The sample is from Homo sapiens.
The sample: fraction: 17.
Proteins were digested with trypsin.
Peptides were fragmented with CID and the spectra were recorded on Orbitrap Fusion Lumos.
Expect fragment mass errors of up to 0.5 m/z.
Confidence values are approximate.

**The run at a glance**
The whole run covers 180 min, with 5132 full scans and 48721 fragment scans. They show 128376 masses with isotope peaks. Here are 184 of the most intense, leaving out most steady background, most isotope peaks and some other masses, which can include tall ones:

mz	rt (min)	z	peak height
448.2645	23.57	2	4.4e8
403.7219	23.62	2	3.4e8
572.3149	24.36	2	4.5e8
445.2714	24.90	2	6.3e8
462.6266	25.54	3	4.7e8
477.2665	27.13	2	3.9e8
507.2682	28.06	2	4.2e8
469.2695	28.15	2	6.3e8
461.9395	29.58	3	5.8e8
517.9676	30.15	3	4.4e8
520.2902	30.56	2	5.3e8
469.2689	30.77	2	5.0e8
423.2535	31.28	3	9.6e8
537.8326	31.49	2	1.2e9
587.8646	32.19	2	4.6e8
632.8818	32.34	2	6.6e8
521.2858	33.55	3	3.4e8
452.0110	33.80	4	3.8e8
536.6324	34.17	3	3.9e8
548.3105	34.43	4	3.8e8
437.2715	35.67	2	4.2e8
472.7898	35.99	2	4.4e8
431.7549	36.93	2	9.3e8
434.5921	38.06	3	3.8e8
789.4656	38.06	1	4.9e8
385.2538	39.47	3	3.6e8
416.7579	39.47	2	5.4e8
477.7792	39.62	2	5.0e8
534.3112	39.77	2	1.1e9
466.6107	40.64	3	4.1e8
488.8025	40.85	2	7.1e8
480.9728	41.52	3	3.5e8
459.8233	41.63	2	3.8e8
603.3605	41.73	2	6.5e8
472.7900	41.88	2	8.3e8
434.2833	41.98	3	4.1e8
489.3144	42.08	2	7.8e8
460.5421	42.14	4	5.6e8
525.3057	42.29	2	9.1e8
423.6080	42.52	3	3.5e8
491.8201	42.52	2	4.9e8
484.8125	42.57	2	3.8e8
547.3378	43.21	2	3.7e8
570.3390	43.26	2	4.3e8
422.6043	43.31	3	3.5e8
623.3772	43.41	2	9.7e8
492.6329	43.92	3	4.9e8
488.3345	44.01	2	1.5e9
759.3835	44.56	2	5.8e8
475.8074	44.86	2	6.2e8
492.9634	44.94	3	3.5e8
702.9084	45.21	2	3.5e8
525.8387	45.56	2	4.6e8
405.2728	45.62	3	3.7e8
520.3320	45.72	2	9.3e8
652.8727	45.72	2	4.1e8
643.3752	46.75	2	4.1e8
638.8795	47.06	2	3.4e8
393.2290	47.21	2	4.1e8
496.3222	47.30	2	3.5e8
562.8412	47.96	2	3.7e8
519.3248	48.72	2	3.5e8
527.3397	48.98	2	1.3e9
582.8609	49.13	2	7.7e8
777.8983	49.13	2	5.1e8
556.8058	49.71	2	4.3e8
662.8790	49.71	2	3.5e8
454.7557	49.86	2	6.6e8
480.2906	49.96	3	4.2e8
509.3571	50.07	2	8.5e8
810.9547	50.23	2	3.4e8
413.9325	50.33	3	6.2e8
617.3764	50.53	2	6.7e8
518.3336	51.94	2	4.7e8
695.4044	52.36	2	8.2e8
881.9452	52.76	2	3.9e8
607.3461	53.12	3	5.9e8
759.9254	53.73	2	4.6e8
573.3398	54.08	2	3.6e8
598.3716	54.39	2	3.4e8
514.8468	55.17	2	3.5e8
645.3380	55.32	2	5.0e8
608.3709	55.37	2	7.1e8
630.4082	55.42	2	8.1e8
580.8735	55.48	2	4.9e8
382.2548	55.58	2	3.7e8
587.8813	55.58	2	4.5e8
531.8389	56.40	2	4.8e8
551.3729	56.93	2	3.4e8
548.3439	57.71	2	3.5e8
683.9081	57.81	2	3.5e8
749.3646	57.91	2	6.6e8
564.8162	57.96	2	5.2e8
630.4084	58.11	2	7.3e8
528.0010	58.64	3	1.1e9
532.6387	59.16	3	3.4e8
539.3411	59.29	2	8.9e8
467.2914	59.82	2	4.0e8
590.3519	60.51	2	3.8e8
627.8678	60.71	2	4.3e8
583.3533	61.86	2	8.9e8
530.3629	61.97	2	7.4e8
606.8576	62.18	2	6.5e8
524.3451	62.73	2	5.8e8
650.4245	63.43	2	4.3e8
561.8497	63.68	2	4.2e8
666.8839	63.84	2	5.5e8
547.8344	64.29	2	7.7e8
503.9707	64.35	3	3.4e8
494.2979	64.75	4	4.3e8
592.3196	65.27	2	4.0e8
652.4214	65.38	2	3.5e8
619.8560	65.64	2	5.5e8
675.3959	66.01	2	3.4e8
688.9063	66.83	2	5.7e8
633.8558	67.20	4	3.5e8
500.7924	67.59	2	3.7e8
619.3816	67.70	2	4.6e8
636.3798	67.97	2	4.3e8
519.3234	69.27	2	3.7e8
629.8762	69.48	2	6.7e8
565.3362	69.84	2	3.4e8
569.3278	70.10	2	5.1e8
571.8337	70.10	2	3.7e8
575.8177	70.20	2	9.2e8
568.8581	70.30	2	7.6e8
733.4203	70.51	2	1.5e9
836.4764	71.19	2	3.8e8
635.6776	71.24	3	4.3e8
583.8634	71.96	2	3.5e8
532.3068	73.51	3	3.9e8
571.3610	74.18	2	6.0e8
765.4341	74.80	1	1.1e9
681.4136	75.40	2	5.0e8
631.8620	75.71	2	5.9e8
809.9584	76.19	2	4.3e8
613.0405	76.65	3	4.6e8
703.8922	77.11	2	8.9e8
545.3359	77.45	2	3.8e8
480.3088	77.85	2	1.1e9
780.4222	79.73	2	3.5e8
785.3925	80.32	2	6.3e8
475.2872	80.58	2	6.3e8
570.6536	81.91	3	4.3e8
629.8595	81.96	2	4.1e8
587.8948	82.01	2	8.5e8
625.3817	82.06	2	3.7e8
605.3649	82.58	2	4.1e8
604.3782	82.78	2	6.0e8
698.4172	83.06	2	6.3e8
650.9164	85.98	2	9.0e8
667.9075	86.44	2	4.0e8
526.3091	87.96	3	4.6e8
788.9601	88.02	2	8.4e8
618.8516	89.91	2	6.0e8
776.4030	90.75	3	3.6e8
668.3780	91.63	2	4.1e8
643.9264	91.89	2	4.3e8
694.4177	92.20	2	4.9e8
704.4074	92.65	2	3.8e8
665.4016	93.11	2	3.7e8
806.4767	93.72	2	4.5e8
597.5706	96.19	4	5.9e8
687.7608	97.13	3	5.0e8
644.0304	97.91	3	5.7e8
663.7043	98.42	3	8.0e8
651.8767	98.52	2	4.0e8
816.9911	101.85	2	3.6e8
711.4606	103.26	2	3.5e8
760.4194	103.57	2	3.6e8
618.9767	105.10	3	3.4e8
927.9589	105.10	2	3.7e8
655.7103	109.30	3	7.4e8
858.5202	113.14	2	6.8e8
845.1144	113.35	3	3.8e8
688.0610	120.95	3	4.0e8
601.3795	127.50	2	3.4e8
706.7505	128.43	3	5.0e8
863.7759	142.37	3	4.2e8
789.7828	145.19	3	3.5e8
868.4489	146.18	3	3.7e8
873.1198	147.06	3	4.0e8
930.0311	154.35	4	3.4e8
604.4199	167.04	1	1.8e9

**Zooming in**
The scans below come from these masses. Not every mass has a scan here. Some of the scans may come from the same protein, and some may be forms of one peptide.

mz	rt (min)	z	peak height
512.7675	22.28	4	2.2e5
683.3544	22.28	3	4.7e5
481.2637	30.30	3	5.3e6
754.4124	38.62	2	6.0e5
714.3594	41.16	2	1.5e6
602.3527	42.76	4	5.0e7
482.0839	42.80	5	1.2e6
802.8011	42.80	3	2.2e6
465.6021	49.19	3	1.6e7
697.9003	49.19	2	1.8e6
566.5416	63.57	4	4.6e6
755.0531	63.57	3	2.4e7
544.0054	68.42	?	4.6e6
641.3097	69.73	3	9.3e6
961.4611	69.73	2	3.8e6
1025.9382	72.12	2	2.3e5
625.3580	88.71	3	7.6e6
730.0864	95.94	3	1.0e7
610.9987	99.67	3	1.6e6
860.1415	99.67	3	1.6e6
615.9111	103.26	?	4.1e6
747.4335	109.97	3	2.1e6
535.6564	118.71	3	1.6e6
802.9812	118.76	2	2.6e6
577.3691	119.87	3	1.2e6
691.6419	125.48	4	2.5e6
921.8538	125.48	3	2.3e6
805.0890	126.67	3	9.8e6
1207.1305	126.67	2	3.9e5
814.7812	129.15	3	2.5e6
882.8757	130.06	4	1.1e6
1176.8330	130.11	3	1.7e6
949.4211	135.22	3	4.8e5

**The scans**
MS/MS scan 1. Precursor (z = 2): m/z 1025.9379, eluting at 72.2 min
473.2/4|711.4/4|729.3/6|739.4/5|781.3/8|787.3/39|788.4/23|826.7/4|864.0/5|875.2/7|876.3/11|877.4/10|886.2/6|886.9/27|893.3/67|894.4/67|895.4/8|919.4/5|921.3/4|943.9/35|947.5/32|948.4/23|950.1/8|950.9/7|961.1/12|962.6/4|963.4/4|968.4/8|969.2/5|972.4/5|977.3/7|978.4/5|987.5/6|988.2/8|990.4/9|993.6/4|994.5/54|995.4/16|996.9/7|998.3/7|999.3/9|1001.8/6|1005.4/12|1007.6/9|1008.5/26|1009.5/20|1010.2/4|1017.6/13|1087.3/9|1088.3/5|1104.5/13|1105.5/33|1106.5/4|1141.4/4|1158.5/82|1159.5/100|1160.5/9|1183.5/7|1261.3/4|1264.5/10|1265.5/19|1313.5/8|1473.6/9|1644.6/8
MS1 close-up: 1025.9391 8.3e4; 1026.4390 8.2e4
Fragment ions:
- y6, 739.4
- y8, 893.3
- y9, 1007.6
- y10, 1104.5
- y11, 1264.5
- b3, 473.2
- b5, 787.3
- b6, 947.5
- b8, 1158.5
- y8-NH3, 876.3
- y9-NH3, 990.4
- b8-NH3, 1141.4
- a6, 919.4
- b5 isotope, 788.4
- b6 isotope, 948.4
Putative peptide: [+229.1629]-AGDWQC[+57.0215]PNPGC[+57.0215]GNQNF
Confidence: probable

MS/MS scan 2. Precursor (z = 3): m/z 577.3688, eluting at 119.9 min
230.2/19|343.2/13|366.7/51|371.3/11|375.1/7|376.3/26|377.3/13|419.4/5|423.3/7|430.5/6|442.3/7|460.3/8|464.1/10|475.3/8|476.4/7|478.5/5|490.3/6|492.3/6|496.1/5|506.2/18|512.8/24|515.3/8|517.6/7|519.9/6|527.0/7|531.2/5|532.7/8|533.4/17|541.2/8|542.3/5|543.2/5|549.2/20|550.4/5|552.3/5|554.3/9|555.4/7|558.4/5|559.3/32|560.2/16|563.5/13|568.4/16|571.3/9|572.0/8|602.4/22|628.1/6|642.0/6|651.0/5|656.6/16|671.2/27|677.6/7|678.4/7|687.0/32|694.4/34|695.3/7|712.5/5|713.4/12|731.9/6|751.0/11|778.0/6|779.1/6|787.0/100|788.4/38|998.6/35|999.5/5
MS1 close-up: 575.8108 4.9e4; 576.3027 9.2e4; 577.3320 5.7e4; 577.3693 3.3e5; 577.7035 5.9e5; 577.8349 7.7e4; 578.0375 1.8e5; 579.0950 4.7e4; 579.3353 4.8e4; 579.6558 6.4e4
Fragment ions:
- y1, 376.3
- y4(2+), 366.7
- y9(2+), 651.0
- y10(2+), 694.4
- b1, 343.2
- b2, 430.5
- b4, 656.6
- b6(2+), 442.3
- b7, 998.6
- y3-NH3, 602.4
- b7 isotope, 999.5
Putative peptide: [+229.1629]-LSLLLNDISRK[+229.1629]
Confidence: secure

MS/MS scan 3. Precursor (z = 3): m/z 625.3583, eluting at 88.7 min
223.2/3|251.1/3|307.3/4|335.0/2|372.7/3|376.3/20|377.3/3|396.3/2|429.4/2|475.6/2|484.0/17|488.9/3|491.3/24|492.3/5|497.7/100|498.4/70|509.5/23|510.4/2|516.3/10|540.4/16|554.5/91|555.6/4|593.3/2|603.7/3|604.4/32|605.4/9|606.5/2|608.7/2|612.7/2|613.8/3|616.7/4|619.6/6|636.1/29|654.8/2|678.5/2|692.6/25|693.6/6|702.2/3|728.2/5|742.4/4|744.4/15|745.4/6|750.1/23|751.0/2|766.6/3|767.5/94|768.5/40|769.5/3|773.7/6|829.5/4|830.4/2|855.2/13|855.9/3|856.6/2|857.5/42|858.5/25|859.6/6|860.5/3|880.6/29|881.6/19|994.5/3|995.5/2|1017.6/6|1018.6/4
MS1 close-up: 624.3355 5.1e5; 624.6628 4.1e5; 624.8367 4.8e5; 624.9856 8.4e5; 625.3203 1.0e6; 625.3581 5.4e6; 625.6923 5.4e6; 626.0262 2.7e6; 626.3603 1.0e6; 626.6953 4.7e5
Fragment ions:
- y1, 376.3
- y2, 491.3
- y3, 604.4
- y4, 767.5
- y5, 880.6
- y6, 1017.6
- y6(2+), 509.5
- b3, 516.3
- b5, 744.4
- b6, 857.5
- b6(2+), 429.4
- b7, 994.5
- b7(2+), 497.7
- b8(2+), 554.5
- b9(2+), 636.1
- b10(2+), 692.6
- b11(2+), 750.1
- y1 isotope, 377.3
- y2 isotope, 492.3
- y3 isotope, 605.4
- b5 isotope, 745.4
- y4 isotope, 768.5
- b6 isotope, 858.5
- y5 isotope, 881.6
- b7 isotope, 995.5
- y6 isotope, 1018.6
Putative peptide: [+229.1629]-TGQPMIHIYLDK[+229.1629]
Confidence: secure

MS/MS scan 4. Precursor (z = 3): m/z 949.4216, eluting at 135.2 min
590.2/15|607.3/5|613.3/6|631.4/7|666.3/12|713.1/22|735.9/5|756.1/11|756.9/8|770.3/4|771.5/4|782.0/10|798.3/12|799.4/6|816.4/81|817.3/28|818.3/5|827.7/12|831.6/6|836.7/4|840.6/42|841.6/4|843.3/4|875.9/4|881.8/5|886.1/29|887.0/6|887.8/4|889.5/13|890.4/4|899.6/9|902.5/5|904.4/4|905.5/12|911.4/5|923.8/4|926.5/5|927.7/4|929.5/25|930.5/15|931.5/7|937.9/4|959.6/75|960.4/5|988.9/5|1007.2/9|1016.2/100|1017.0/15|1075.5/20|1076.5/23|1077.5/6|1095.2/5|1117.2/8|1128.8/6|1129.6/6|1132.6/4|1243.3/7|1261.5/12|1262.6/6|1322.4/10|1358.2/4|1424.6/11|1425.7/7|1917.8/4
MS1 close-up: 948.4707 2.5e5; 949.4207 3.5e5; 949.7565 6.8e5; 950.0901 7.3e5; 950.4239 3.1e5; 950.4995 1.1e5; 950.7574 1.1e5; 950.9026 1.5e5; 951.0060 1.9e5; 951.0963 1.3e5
Fragment ions:
- y6, 590.2
- y8, 816.4
- y9, 929.5
- y10, 1076.5
- b6, 889.5
- b7, 1075.5
- b8, 1132.6
- b9, 1261.5
- b10, 1424.6
- b11(2+), 756.1
- b13(2+), 886.1
- b14, 1917.8
- b14(2+), 959.6
- b15(2+), 1016.2
- b21(2+), 1322.4
- y8-H2O, 798.3
- y9-H2O, 911.4
- b15-H2O(2+), 1007.2
- y8 isotope, 817.3
- b6 isotope, 890.4
- y9 isotope, 930.5
- y10 isotope, 1077.5
- b10 isotope, 1425.7
Putative peptide: [+229.1629]-VDSDDQWGEYSC[+57.0215]VFLPEPMGTAN
Confidence: probable

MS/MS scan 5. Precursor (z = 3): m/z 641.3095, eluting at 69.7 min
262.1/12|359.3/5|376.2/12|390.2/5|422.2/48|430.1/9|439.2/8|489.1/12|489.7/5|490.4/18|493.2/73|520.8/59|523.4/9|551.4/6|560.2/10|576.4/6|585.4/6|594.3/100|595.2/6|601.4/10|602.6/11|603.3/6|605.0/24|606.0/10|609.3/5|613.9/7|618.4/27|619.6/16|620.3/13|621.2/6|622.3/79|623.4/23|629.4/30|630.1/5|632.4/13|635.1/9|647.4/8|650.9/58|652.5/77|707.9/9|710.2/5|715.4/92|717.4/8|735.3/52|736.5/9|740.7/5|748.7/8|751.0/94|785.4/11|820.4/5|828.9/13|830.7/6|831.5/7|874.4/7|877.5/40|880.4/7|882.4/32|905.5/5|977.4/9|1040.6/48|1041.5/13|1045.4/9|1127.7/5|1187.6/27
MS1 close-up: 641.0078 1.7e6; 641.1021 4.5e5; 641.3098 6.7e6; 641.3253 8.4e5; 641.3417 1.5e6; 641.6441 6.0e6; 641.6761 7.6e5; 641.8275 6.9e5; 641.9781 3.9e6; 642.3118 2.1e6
Fragment ions:
- y2, 262.1
- y3, 422.2
- y4, 493.2
- y5, 622.3
- y6, 735.3
- y7, 882.4
- y8, 1045.4
- y8(2+), 523.4
- b3, 560.2
- b4, 647.4
- b6, 877.5
- b6(2+), 439.2
- b7, 1040.6
- b7(2+), 520.8
- b8, 1187.6
- b8(2+), 594.3
- b9(2+), 650.9
- b10(2+), 715.4
- b11(2+), 751.0
- b13(2+), 874.4
- y6-H2O, 717.4
- b8-H2O(2+), 585.4
- b4-H2O or y10-H2O(2+), 629.4
- y5 isotope, 623.4
- y6 isotope, 736.5
- b7 isotope, 1041.5
Putative peptide: [+229.1629]-TQTSTEYFLEAC[+57.0215]SR
Confidence: secure

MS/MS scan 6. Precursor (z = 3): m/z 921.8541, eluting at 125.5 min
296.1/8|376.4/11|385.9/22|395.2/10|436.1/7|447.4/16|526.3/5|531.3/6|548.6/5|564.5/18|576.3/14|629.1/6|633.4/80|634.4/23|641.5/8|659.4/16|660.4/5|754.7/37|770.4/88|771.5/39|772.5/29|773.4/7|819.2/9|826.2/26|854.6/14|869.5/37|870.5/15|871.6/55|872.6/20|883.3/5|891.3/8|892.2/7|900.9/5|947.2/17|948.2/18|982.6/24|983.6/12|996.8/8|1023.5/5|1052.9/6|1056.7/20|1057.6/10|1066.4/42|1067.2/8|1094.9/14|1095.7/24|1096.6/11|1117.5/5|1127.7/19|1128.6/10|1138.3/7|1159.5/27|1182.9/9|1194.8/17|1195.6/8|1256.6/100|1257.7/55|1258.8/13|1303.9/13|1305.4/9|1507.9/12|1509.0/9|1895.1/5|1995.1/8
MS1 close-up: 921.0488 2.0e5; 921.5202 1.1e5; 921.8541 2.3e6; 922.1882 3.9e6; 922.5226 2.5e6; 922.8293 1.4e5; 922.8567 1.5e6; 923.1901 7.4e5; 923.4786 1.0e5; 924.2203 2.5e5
Fragment ions:
- y1, 376.4
- y2, 447.4
- y3, 576.3
- y4, 633.4
- y5, 770.4
- y5(2+), 385.9
- y6, 869.5
- y7, 982.6
- y8, 1095.7
- y8(2+), 548.6
- y12, 1507.9
- y12(2+), 754.7
- y13(2+), 819.2
- y16(2+), 947.2
- y17(2+), 996.8
- y18(2+), 1052.9
- y19(2+), 1117.5
- y20(2+), 1182.9
- b3, 531.3
- b4, 659.4
- b6, 871.6
- b8, 1056.7
- b9, 1127.7
- b10, 1256.6
- b10(2+), 629.1
- b16, 1895.1
- b16(2+), 948.2
- b18(2+), 1066.4
- b19(2+), 1094.9
- b20(2+), 1159.5
- b14-H2O(2+), 826.2
- y10(2+) or b4-H2O, 641.5
- y14(2+) or b6-NH3, 854.6
- y9 or b21(2+), 1194.8
- y4 isotope, 634.4
- b4 isotope, 660.4
- y5 isotope, 771.5
- y6 isotope, 870.5
- b6 isotope, 872.6
- y7 isotope, 983.6
- b8 isotope, 1057.6
- y8 isotope, 1096.6
- b9 isotope, 1128.6
- b10 isotope, 1257.7
- y12 isotope, 1509.0
Putative peptide: [+229.1629]-GIMQLVGQAEPESVLLVHGEAK[+229.1629]
Confidence: secure

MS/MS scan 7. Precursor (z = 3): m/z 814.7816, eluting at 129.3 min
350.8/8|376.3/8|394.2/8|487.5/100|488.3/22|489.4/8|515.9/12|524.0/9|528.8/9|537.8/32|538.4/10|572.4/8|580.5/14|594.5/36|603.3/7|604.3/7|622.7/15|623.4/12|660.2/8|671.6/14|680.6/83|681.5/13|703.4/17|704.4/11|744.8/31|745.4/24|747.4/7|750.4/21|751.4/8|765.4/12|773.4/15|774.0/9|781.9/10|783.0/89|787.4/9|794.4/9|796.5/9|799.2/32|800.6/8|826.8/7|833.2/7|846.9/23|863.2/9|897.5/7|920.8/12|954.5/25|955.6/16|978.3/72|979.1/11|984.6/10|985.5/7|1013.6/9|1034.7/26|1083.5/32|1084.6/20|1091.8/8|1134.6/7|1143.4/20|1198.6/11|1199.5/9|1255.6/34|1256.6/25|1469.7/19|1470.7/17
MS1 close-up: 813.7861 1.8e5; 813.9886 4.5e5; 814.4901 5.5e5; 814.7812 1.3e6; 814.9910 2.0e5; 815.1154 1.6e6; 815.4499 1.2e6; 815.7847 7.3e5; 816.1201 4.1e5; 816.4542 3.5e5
Fragment ions:
- y4, 488.3
- y5, 603.3
- y6, 750.4
- y7, 897.5
- y8, 954.5
- y9, 1083.5
- y10, 1198.6
- y11, 1255.6
- y13, 1469.7
- b2(2+), 350.8
- b3, 787.4
- b3(2+), 394.2
- b5(2+), 487.5
- b6(2+), 537.8
- b7(2+), 594.5
- b9(2+), 680.6
- b10(2+), 744.8
- b11(2+), 773.4
- b12(2+), 846.9
- b13(2+), 920.8
- b14(2+), 978.3
- b15(2+), 1034.7
- b17(2+), 1134.6
- b9-H2O(2+), 671.6
- y4 isotope, 489.4
- y6 isotope, 751.4
- y9 isotope, 1084.6
- y10 isotope, 1199.5
- y11 isotope, 1256.6
- y13 isotope, 1470.7
Putative peptide: [+229.1629]-K[+229.1629]ISADTIGDEGFFDLLSR
Confidence: secure

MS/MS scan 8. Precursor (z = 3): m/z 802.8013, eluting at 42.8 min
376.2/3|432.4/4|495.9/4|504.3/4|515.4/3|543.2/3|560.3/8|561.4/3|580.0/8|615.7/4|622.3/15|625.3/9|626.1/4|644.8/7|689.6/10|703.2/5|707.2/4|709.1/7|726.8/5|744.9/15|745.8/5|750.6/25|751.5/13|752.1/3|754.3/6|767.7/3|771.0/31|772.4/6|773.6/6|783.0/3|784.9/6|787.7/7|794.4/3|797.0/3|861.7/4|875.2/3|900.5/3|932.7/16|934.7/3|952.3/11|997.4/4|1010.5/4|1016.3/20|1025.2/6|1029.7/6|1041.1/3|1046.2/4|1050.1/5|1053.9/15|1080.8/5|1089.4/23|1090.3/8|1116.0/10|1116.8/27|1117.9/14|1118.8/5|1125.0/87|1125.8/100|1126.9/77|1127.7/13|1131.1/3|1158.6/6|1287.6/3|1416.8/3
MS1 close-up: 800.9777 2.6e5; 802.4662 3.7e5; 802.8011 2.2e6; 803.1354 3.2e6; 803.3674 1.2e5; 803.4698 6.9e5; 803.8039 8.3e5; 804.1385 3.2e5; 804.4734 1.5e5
Fragment ions:
- y1, 376.2
- y2, 504.3
- y3, 861.7
- y6(2+), 625.3
- y7(2+), 689.6
- y9(2+), 932.7
- y9(3+), 622.3
- y11(2+), 1053.9
- b3, 543.2
- b4, 900.5
- b5, 1029.7
- b6, 1158.6
- b6(2+), 580.0
- b8, 1416.8
- b8(2+), 709.1
- b9(2+), 773.6
- b10(2+), 952.3
- b11(2+), 1016.3
- y8-H2O(2+), 744.9
Putative peptide: [+229.1629]-ALEK[+229.1629]EEEEEK[+229.1629]QK[+229.1629]
Confidence: secure

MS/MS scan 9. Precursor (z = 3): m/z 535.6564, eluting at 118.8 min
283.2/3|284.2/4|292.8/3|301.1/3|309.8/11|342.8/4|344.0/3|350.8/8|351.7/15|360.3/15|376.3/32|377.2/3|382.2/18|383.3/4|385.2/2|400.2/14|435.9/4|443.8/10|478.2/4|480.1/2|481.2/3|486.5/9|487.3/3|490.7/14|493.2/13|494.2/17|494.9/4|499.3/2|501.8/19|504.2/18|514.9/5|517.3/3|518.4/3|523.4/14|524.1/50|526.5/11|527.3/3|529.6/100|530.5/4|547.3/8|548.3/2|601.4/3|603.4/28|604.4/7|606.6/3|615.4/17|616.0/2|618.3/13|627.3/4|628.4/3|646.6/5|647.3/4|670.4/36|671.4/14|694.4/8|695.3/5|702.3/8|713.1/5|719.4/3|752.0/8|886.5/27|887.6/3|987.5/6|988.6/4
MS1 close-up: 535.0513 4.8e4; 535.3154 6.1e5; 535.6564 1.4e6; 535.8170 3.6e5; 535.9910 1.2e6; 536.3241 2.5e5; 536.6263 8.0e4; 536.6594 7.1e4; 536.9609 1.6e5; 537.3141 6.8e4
Fragment ions:
- y1, 376.3
- y2, 504.2
- y3, 618.3
- y3(2+), 309.8
- y4, 719.4
- y4(2+), 360.3
- y6(2+), 501.8
- b3, 603.4
- b4(2+), 350.8
- b5, 886.5
- b5(2+), 443.8
- b6, 987.5
- b6(2+), 494.2
- b8(2+), 615.4
- y2-NH3, 487.3
- y3-NH3, 601.4
- y4-NH3(2+) or y4-H2O(2+), 351.7
- precursor-H2O(3+), 529.6
- y1 isotope, 377.2
- b3 isotope, 604.4
- b5 isotope, 887.6
- b6 isotope, 988.6
Putative peptide: [+229.1629]-LFIPWTNQK[+229.1629]
Confidence: secure

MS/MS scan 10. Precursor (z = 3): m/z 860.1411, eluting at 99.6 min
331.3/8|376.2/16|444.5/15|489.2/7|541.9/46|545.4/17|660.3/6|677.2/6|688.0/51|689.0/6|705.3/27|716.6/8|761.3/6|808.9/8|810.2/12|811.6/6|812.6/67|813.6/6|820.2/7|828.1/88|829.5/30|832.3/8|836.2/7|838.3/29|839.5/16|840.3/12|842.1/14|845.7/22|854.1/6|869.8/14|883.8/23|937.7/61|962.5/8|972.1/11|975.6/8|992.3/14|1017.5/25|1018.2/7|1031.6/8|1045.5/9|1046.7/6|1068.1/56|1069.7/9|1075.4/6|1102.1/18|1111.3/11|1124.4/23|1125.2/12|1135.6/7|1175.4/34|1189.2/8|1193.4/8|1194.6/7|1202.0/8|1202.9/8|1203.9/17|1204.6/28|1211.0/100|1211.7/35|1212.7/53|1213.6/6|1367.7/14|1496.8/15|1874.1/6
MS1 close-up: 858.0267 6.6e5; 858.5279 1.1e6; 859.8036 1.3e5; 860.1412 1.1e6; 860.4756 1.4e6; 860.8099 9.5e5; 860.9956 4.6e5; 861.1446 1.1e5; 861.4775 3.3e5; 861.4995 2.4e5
Fragment ions:
- y1, 376.2
- y5, 812.6
- y7(2+), 541.9
- y8, 1211.7
- y9(2+), 688.0
- y11(2+), 808.9
- y13, 1874.1
- y13(2+), 937.7
- y14(2+), 1017.5
- y15(2+), 1068.1
- y16(2+), 1124.4
- b1, 331.3
- b3, 545.4
- b4, 705.3
- b6, 962.5
- b7, 1075.4
- b8, 1204.6
- b9, 1367.7
- b10, 1496.8
- b12(2+), 883.8
- b15(2+), 1045.5
- b16(2+), 1102.1
- precursor-H2O(3+), 854.1
- y5 isotope, 813.6
Putative peptide: [+229.1629]-TITC[+57.0215]PC[+57.0215]LEYENRPLLIK[+229.1629]
Confidence: secure

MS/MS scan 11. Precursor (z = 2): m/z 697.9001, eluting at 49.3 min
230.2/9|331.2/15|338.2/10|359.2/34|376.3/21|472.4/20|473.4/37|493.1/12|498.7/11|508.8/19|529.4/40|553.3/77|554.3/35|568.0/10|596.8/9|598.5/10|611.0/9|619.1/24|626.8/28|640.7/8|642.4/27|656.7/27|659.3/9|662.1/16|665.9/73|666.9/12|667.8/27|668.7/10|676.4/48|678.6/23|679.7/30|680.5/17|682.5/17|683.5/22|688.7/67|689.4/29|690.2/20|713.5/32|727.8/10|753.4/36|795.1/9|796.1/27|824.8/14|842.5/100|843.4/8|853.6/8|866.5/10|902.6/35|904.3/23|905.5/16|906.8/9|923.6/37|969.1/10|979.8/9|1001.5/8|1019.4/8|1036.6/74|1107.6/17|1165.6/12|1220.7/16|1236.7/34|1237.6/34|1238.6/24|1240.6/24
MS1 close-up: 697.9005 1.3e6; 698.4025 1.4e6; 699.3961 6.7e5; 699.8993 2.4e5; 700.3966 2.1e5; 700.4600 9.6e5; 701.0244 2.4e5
Fragment ions:
- y4, 553.3
- y6, 753.4
- y7, 866.5
- y8, 923.6
- y9, 1036.6
- b1, 359.2
- b2, 472.4
- b3, 529.4
- b4, 642.4
- b5, 713.5
- b6, 842.5
- b8, 1107.6
- b9, 1220.7
- b9(2+), 611.0
- a1, 331.2
- precursor-H2O(2+), 688.7
- y4 isotope, 554.3
- b6 isotope, 843.4
Putative peptide: [+229.1629]-ELGLAEHQLR
Confidence: secure

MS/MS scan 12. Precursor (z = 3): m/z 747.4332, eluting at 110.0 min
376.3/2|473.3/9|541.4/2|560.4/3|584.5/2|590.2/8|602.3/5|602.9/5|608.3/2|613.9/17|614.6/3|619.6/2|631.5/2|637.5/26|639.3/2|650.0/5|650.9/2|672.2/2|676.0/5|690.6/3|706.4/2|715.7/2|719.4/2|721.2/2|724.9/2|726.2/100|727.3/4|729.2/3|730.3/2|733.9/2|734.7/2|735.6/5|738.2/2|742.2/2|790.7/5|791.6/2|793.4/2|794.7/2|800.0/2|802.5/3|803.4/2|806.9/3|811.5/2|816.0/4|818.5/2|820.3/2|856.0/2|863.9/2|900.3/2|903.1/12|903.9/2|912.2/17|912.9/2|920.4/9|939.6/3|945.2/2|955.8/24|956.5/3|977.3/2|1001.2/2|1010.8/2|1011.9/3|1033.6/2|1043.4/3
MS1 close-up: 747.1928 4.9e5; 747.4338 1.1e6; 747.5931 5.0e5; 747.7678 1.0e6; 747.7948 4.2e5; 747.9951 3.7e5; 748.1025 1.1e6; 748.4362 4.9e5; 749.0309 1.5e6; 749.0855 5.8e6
Fragment ions: no ion series assigned
Putative peptide: unassigned

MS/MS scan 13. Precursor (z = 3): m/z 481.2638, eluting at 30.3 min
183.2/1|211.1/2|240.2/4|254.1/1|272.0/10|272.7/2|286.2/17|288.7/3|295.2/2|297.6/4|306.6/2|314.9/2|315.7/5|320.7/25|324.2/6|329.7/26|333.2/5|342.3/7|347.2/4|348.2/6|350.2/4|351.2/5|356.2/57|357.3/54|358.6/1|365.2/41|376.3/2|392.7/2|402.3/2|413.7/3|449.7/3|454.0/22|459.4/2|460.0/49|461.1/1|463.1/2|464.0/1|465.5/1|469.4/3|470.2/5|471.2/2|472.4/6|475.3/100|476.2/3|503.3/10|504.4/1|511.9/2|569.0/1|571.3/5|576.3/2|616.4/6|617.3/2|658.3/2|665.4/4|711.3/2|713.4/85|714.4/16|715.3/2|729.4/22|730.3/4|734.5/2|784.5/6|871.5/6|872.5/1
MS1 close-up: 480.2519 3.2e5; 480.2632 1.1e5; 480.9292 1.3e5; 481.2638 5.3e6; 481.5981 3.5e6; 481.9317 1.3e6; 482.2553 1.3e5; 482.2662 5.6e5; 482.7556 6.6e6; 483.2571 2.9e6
Fragment ions:
- y4, 503.3
- y5, 616.4
- y6, 713.4
- y7, 784.5
- y7(2+), 392.7
- y8, 871.5
- b3, 571.3
- b3(2+), 286.2
- b4, 658.3
- b4(2+), 329.7
- b5, 729.4
- b5(2+), 365.2
- b6(2+), 413.7
- b7(2+), 470.2
- b4-H2O(2+), 320.7
- b5-H2O, 711.3
- y10(3+) or b5-H2O(2+), 356.2
- precursor-H2O(3+), 475.3
- y4 isotope, 504.4
- y5 isotope, 617.3
- y6 isotope, 714.4
- b5 isotope, 730.3
- y8 isotope, 872.5
Putative peptide: [+229.1629]-M[+15.9949]GHSAPLTNIR
Confidence: secure

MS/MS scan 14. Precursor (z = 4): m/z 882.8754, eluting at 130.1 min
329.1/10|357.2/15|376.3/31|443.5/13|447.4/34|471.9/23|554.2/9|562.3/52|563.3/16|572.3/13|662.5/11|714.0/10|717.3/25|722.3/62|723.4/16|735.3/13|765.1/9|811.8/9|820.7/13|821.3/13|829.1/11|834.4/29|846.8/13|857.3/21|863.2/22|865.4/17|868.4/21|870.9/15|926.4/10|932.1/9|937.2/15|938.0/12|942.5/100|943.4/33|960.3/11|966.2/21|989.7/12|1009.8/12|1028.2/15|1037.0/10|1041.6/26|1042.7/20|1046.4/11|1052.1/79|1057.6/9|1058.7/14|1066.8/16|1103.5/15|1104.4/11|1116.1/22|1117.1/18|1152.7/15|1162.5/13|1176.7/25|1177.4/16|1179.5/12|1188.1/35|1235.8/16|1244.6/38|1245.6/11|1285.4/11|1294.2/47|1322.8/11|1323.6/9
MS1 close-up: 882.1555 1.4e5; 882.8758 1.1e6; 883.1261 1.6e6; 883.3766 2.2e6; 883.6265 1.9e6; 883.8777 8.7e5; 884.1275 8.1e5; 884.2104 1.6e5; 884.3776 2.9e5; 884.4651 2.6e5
Fragment ions:
- y1, 376.3
- y2, 447.4
- y3, 562.3
- y4, 722.3
- y6, 942.5
- y6(2+), 471.9
- y7, 1041.6
- y15(2+), 966.2
- y17(2+), 1103.5
- b3, 357.2
- b5, 572.3
- b6, 735.3
- b7, 834.4
- b19(2+), 1152.7
- b20(2+), 1188.1
- b21(2+), 1244.6
- b22(2+), 1294.2
- b23(2+), 1322.8
- y5-NH3, 868.4
- b5-H2O, 554.2
- b6-H2O, 717.3
- a3, 329.1
- y3 isotope, 563.3
- y4 isotope, 723.4
- y6 isotope, 943.4
- y7 isotope, 1042.7
Putative peptide: [+42.0106]-AGWQSYVDNLM[+15.9949]C[+57.0215]DGC[+57.0215]C[+57.0215]QEAAIVGYC[+57.0215]DAK[+229.1629]
Confidence: secure

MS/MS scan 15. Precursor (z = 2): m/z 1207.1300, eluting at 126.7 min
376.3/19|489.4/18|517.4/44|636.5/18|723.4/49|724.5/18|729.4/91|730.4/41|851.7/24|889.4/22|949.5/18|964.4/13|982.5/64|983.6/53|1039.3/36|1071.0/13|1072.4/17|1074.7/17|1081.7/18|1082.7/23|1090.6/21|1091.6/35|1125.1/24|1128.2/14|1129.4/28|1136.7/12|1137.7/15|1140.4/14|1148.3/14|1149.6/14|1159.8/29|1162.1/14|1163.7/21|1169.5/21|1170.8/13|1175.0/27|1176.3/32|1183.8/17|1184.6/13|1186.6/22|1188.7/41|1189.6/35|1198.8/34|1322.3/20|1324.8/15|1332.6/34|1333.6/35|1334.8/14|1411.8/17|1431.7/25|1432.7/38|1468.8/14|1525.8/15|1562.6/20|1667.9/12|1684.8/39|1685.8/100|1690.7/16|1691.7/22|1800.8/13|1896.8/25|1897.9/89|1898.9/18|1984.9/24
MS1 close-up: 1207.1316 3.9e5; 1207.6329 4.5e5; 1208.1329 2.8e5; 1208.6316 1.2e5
Fragment ions:
- y1, 376.3
- y3, 636.5
- y4, 723.4
- y6, 982.5
- y7, 1081.7
- y13, 1684.8
- y15, 1896.8
- b3, 517.4
- b5, 729.4
- b6, 889.4
- b9, 1090.6
- b11, 1332.6
- b12, 1431.7
- b13, 1562.6
- b14, 1690.7
- y13-NH3, 1667.9
- b9-H2O, 1072.4
- y2 or a3, 489.4
- y4 isotope, 724.5
- b5 isotope, 730.4
- b11 isotope, 1333.6
Putative peptide: [+229.1629]-SLSPDC[+57.0215]GGSIEVMQSFLK[+229.1629]
Confidence: secure

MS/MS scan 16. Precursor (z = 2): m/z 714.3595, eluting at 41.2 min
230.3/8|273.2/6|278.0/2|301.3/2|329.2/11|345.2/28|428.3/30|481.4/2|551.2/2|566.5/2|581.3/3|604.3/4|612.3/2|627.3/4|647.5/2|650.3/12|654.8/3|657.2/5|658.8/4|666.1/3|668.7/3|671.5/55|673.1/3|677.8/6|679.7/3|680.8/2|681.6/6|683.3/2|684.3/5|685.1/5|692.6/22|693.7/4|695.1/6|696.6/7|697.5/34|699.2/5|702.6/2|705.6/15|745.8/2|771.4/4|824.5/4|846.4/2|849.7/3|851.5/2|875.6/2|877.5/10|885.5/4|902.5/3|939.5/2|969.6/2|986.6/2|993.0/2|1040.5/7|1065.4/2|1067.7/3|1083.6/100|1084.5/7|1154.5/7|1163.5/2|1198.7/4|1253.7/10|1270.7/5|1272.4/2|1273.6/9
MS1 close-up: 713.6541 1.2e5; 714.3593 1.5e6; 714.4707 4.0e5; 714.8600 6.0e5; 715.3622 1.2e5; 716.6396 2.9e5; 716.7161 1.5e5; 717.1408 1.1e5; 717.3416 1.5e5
Fragment ions:
- y6, 771.4
- y7, 885.5
- y8, 986.6
- y9, 1083.6
- b1, 345.2
- b6, 877.5
- b7, 1040.5
- b8, 1154.5
- b9, 1253.7
- b5-NH3 or y5-NH3, 697.5
- precursor-H2O(2+), 705.6
- y9 isotope, 1084.5
Putative peptide: [+229.1629]-DPTNGYYNVR
Confidence: secure

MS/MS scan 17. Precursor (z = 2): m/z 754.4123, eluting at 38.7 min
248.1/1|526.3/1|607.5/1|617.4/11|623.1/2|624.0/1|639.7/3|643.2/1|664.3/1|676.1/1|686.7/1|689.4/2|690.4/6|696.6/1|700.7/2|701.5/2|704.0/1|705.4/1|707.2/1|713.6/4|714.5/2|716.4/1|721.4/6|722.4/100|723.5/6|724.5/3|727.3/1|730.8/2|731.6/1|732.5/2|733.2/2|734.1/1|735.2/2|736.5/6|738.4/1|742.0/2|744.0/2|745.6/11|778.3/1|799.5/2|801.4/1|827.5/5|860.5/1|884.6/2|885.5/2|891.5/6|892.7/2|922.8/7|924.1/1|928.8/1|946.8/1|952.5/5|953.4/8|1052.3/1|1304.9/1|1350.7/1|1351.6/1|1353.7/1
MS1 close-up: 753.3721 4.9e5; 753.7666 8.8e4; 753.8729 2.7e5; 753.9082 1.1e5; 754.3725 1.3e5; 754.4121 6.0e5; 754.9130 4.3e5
Fragment ions:
- y4, 617.4
- b6, 891.5
- y5-NH3, 713.6
- b4-H2O, 689.4
- b4-NH3, 690.4
- precursor-H2O(2+), 745.6
- y5-NH3 isotope, 714.5
Putative peptide: [+229.1629]-SM[+15.9949]NEAIPSGK[+229.1629]
Confidence: probable

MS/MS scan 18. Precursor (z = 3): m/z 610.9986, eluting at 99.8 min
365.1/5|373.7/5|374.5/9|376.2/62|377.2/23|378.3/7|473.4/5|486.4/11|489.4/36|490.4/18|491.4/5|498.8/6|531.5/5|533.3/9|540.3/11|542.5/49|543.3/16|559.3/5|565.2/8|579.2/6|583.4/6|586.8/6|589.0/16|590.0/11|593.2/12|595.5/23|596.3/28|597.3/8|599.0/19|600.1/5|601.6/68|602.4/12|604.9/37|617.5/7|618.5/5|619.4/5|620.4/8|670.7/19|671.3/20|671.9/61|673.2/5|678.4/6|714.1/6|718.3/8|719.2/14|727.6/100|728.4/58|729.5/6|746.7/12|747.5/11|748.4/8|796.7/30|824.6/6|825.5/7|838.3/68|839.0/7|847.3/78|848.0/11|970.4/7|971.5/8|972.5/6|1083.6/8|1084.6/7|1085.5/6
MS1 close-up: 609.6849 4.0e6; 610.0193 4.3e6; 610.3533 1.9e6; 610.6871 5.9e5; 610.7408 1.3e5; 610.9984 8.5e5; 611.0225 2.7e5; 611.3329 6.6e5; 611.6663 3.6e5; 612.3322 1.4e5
Fragment ions:
- y1, 376.2
- y2, 489.4
- y3, 620.4
- b4, 601.6
- b7(2+), 498.8
- b10(2+), 671.9
- b4-H2O, 583.4
- b8-H2O(2+) or y7-H2O(2+), 533.3
- y7(2+) or b8(2+), 542.5
- b8 or y7, 1083.6
- b4 isotope, 602.4
Putative peptide: [+229.1629]-GEANFFTSQMIK[+229.1629]
Confidence: secure

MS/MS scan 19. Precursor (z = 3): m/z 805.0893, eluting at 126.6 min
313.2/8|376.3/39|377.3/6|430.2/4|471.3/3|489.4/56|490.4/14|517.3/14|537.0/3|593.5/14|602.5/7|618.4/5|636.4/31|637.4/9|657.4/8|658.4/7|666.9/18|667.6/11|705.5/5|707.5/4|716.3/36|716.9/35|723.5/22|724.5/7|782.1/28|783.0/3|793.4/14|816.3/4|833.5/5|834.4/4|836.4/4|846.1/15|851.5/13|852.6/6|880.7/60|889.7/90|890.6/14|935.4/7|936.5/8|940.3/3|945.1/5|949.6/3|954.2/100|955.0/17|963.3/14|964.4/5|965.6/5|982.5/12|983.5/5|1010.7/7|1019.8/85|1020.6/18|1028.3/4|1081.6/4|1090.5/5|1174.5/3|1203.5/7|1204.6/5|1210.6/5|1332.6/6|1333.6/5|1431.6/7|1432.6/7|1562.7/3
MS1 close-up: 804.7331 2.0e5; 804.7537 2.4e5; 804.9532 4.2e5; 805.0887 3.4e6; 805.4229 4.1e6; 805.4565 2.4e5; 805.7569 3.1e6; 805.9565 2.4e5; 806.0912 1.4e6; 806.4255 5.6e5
The same neutral mass as scan 15, at another charge and at about the same time. The peaks in common include that scan's b11, b12, b13, y1, y3, y4, y6 and y7.
Fragment ions:
- y1, 376.3
- y2, 489.4
- y3, 636.4
- y4, 723.5
- y5, 851.5
- y6, 982.5
- y7, 1081.6
- y8, 1210.6
- b2, 430.2
- b3, 517.3
- b9, 1090.5
- b10, 1203.5
- b10(2+), 602.5
- b11, 1332.6
- b11(2+), 666.9
- b12, 1431.6
- b12(2+), 716.3
- b13, 1562.7
- b13(2+), 782.1
- b14(2+), 846.1
- b15(2+), 889.7
- b16(2+), 963.3
- b17(2+), 1019.8
- y2-H2O, 471.3
- y3-H2O, 618.4
- y4-H2O, 705.5
- y5-H2O, 833.5
- b10-H2O(2+), 593.5
- b12-H2O(2+), 707.5
- b15-H2O(2+), 880.7
- b16-H2O(2+), 954.2
- y1 isotope, 377.3
- y2 isotope, 490.4
- y3 isotope, 637.4
- y4 isotope, 724.5
- y5 isotope, 852.6
- b10 isotope, 1204.6
- b11 isotope, 1333.6
- b12 isotope, 1432.6
Putative peptide: [+229.1629]-SLSPDC[+57.0215]GGSIEVMQSFLK[+229.1629]
Confidence: secure

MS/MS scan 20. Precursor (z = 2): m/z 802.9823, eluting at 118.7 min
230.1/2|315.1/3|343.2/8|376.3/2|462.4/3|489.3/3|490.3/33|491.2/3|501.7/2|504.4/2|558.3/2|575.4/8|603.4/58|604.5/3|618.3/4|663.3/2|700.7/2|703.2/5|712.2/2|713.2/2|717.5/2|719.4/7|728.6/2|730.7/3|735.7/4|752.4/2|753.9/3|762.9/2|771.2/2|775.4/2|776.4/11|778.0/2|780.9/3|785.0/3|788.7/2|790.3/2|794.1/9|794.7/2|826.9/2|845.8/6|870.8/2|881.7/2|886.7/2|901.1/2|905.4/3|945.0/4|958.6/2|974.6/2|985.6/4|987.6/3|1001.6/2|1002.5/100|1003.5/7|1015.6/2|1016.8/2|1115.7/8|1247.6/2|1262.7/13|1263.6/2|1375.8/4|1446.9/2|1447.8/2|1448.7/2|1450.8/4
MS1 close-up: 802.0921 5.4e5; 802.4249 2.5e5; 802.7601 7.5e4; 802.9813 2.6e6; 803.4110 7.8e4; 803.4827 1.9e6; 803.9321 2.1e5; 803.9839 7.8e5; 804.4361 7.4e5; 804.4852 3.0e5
Same neutral mass as scan 9, at another charge and at about the same time. Recurring here: that scan's b3, b6, y1, y2, y3, y4 and y6(2+).
Fragment ions:
- y1, 376.3
- y2, 504.4
- y3, 618.3
- y4, 719.4
- y5, 905.4
- y6, 1002.5
- y6(2+), 501.7
- y7, 1115.7
- y8, 1262.7
- b1, 343.2
- b2, 490.3
- b3, 603.4
- b6, 987.6
- a2, 462.4
- a3, 575.4
- precursor-H2O(2+), 794.1
- b2 isotope, 491.2
- b3 isotope, 604.5
- y6 isotope, 1003.5
- y8 isotope, 1263.6
Putative peptide: [+229.1629]-LFIPWTNQK[+229.1629]
Confidence: secure

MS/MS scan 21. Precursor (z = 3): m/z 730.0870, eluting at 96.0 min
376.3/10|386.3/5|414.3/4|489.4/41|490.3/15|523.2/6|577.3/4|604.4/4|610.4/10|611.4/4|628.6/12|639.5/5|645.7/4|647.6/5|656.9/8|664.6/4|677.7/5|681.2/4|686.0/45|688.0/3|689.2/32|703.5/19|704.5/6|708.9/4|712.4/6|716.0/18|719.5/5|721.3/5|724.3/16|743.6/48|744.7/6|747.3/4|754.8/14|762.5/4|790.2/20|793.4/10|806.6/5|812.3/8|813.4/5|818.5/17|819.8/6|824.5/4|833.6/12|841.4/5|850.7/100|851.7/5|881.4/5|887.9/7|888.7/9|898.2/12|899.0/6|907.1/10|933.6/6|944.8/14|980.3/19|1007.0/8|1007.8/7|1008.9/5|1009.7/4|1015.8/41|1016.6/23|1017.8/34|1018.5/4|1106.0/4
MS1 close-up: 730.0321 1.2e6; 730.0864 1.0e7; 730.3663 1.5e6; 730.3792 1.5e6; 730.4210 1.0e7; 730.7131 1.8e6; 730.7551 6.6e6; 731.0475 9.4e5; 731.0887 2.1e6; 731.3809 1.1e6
Fragment ions:
- y1, 376.3
- y2, 489.4
- y3, 604.4
- y4, 703.5
- y5, 818.5
- y6, 933.6
- y8(2+), 719.5
- y10(2+), 806.6
- y12(2+), 944.8
- b2, 414.3
- b3, 577.3
- b7(2+), 628.6
- b8(2+), 686.0
- b9(2+), 743.6
- b10(2+), 793.4
- b11(2+), 850.7
- b12(2+), 907.1
- b12-H2O(2+), 898.2
- a2, 386.3
- precursor-H2O(3+), 724.3
- y2 isotope, 490.3
- y4 isotope, 704.5
Putative peptide: [+229.1629]-AIYSSFK[+229.1629]DDVDLK[+229.1629]
Confidence: secure

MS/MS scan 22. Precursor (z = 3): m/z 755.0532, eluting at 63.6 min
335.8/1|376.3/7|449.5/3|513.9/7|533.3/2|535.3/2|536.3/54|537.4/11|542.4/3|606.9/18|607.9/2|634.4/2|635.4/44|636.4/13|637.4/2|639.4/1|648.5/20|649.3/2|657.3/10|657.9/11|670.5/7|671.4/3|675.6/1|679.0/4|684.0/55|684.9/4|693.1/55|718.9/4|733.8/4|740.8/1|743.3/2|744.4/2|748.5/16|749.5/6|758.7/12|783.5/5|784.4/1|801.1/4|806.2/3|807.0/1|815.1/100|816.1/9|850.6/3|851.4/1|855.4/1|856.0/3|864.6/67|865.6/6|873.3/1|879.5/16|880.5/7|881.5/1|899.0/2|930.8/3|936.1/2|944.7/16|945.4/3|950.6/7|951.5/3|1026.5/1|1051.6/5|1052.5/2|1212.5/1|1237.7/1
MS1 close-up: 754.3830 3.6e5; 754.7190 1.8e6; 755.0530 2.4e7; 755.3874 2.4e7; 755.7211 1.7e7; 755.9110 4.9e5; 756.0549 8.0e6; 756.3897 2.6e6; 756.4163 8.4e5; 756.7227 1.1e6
Fragment ions:
- y2, 536.3
- y3, 635.4
- y4, 748.5
- y5, 879.5
- y6, 950.6
- y7, 1051.6
- y9, 1237.7
- y10(2+), 684.0
- y14(2+), 930.8
- b4, 670.5
- b5, 783.5
- b7(2+), 513.9
- b8(2+), 542.4
- b9(2+), 606.9
- b10(2+), 657.3
- b11(2+), 693.1
- b12(2+), 758.7
- b13(2+), 815.1
- b14(2+), 864.6
- b15(2+), 944.7
- b10-H2O(2+), 648.5
- y2 isotope, 537.4
- y3 isotope, 636.4
- b4 isotope, 671.4
- y4 isotope, 749.5
- b5 isotope, 784.4
- y6 isotope, 951.5
- y7 isotope, 1052.5
Putative peptide: [+229.1629]-SSEHINEGETAMLVC[+57.0215]K[+229.1629]
Confidence: secure

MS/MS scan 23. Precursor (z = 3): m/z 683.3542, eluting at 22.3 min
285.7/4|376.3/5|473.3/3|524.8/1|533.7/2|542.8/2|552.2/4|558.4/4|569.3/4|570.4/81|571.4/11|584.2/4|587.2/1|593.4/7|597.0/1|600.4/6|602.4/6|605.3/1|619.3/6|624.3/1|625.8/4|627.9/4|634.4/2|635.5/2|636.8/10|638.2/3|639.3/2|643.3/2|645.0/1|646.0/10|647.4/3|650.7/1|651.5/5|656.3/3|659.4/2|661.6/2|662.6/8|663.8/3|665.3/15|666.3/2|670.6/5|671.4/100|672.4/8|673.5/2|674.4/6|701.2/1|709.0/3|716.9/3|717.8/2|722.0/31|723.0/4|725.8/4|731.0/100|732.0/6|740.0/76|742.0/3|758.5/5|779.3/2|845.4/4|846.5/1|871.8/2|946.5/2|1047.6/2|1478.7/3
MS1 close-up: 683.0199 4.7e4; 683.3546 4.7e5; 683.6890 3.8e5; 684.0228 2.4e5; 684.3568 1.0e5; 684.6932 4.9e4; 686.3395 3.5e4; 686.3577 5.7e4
Fragment ions:
- y1, 376.3
- y2, 473.3
- y3, 570.4
- y3(2+), 285.7
- y4, 671.4
- y5, 758.5
- y6, 845.4
- y8, 1047.6
- b9(2+), 602.4
- b10(2+), 646.0
- b12, 1478.7
- b12(2+), 740.0
- b9-H2O(2+), 593.4
- b10-H2O(2+), 636.8
- b12-H2O(2+), 731.0
- y3 isotope, 571.4
- y4 isotope, 672.4
- y6 isotope, 846.5
Putative peptide: [+229.1629]-NC[+57.0215]HTASTTTSSTPPK[+229.1629]
Confidence: secure

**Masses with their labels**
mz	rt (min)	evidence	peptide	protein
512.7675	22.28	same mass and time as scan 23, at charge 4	[+229.1629]-NC[+57.0215]HTASTTTSSTPPK[+229.1629]	GPSM2
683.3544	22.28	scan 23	[+229.1629]-NC[+57.0215]HTASTTTSSTPPK[+229.1629]	GPSM2
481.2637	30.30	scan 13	[+229.1629]-M[+15.9949]GHSAPLTNIR	WDR36
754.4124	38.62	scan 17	[+229.1629]-SM[+15.9949]NEAIPSGK[+229.1629]	KIRREL1
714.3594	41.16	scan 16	[+229.1629]-DPTNGYYNVR	KIRREL1
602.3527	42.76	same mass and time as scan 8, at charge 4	[+229.1629]-ALEK[+229.1629]EEEEEK[+229.1629]QK[+229.1629]	PRPF40A
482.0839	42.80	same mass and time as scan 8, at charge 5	[+229.1629]-ALEK[+229.1629]EEEEEK[+229.1629]QK[+229.1629]	PRPF40A
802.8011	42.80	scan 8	[+229.1629]-ALEK[+229.1629]EEEEEK[+229.1629]QK[+229.1629]	PRPF40A
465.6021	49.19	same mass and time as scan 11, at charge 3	[+229.1629]-ELGLAEHQLR	INTS11
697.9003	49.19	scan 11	[+229.1629]-ELGLAEHQLR	INTS11
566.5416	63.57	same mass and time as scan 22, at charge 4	[+229.1629]-SSEHINEGETAMLVC[+57.0215]K[+229.1629]	BSG
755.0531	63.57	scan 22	[+229.1629]-SSEHINEGETAMLVC[+57.0215]K[+229.1629]	BSG
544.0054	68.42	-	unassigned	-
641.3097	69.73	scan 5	[+229.1629]-TQTSTEYFLEAC[+57.0215]SR	PLEK2
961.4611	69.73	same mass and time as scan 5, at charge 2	[+229.1629]-TQTSTEYFLEAC[+57.0215]SR	PLEK2
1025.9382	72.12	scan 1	[+229.1629]-AGDWQC[+57.0215]PNPGC[+57.0215]GNQNF	EWSR1
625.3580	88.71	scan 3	[+229.1629]-TGQPMIHIYLDK[+229.1629]	EWSR1
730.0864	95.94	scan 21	[+229.1629]-AIYSSFK[+229.1629]DDVDLK[+229.1629]	KIRREL1
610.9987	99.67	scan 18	[+229.1629]-GEANFFTSQMIK[+229.1629]	INTS11
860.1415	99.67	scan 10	[+229.1629]-TITC[+57.0215]PC[+57.0215]LEYENRPLLIK[+229.1629]	PLEK2
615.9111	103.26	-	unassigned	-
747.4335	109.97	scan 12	unassigned	-
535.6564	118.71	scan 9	[+229.1629]-LFIPWTNQK[+229.1629]	INTS11
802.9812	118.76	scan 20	[+229.1629]-LFIPWTNQK[+229.1629]	INTS11
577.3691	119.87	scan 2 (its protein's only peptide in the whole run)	[+229.1629]-LSLLLNDISRK[+229.1629]	TRIP13 (rests on one peptide)
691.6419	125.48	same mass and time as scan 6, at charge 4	[+229.1629]-GIMQLVGQAEPESVLLVHGEAK[+229.1629]	INTS11
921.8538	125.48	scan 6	[+229.1629]-GIMQLVGQAEPESVLLVHGEAK[+229.1629]	INTS11
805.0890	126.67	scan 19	[+229.1629]-SLSPDC[+57.0215]GGSIEVMQSFLK[+229.1629]	WDR36
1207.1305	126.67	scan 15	[+229.1629]-SLSPDC[+57.0215]GGSIEVMQSFLK[+229.1629]	WDR36
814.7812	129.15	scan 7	[+229.1629]-K[+229.1629]ISADTIGDEGFFDLLSR	GPSM2
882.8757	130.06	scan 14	[+42.0106]-AGWQSYVDNLM[+15.9949]C[+57.0215]DGC[+57.0215]C[+57.0215]QEAAIVGYC[+57.0215]DAK[+229.1629]	PFN2
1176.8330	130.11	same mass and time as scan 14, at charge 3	[+42.0106]-AGWQSYVDNLM[+15.9949]C[+57.0215]DGC[+57.0215]C[+57.0215]QEAAIVGYC[+57.0215]DAK[+229.1629]	PFN2
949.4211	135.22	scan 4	[+229.1629]-VDSDDQWGEYSC[+57.0215]VFLPEPMGTAN	BSG

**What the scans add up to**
- Scans 1 and 3: 2 peptides of RNA-binding protein EWS (EWSR1, Q01844). These scans cover residues 393-404 and 519-534 of its 656 residues.
- Scans 4 and 22: 2 peptides of Basigin (BSG, P35613). These scans cover residues 192-214 and 228-243 of its 385 residues.
- Scans 5 and 10: 2 peptides of Pleckstrin-2 (PLEK2, Q9NYT0). These scans cover residues 57-73 and 76-89 of its 353 residues.
- Scans 6, 9, 11, 18 and 20: 4 peptides of Integrator complex subunit 11 (INTS11, Q5TA45). These scans cover residues 116-127, 281-289, 397-418 and 501-510 of its 600 residues.
- Scans 7 and 23: 2 peptides of G-protein-signaling modulator 2 (GPSM2, P81274). These scans cover residues 481-498 and 515-529 of its 684 residues.
- Scans 13, 15 and 19: 2 peptides of WD repeat-containing protein 36 (WDR36, Q8NI36). These scans cover residues 320-330 and 805-822 of its 895 residues.
- Scans 16, 17 and 21: 3 peptides of Kin of IRRE-like protein 1 (KIRREL1, Q96J84). These scans cover residues 202-211, 570-582 and 600-609 of its 757 residues.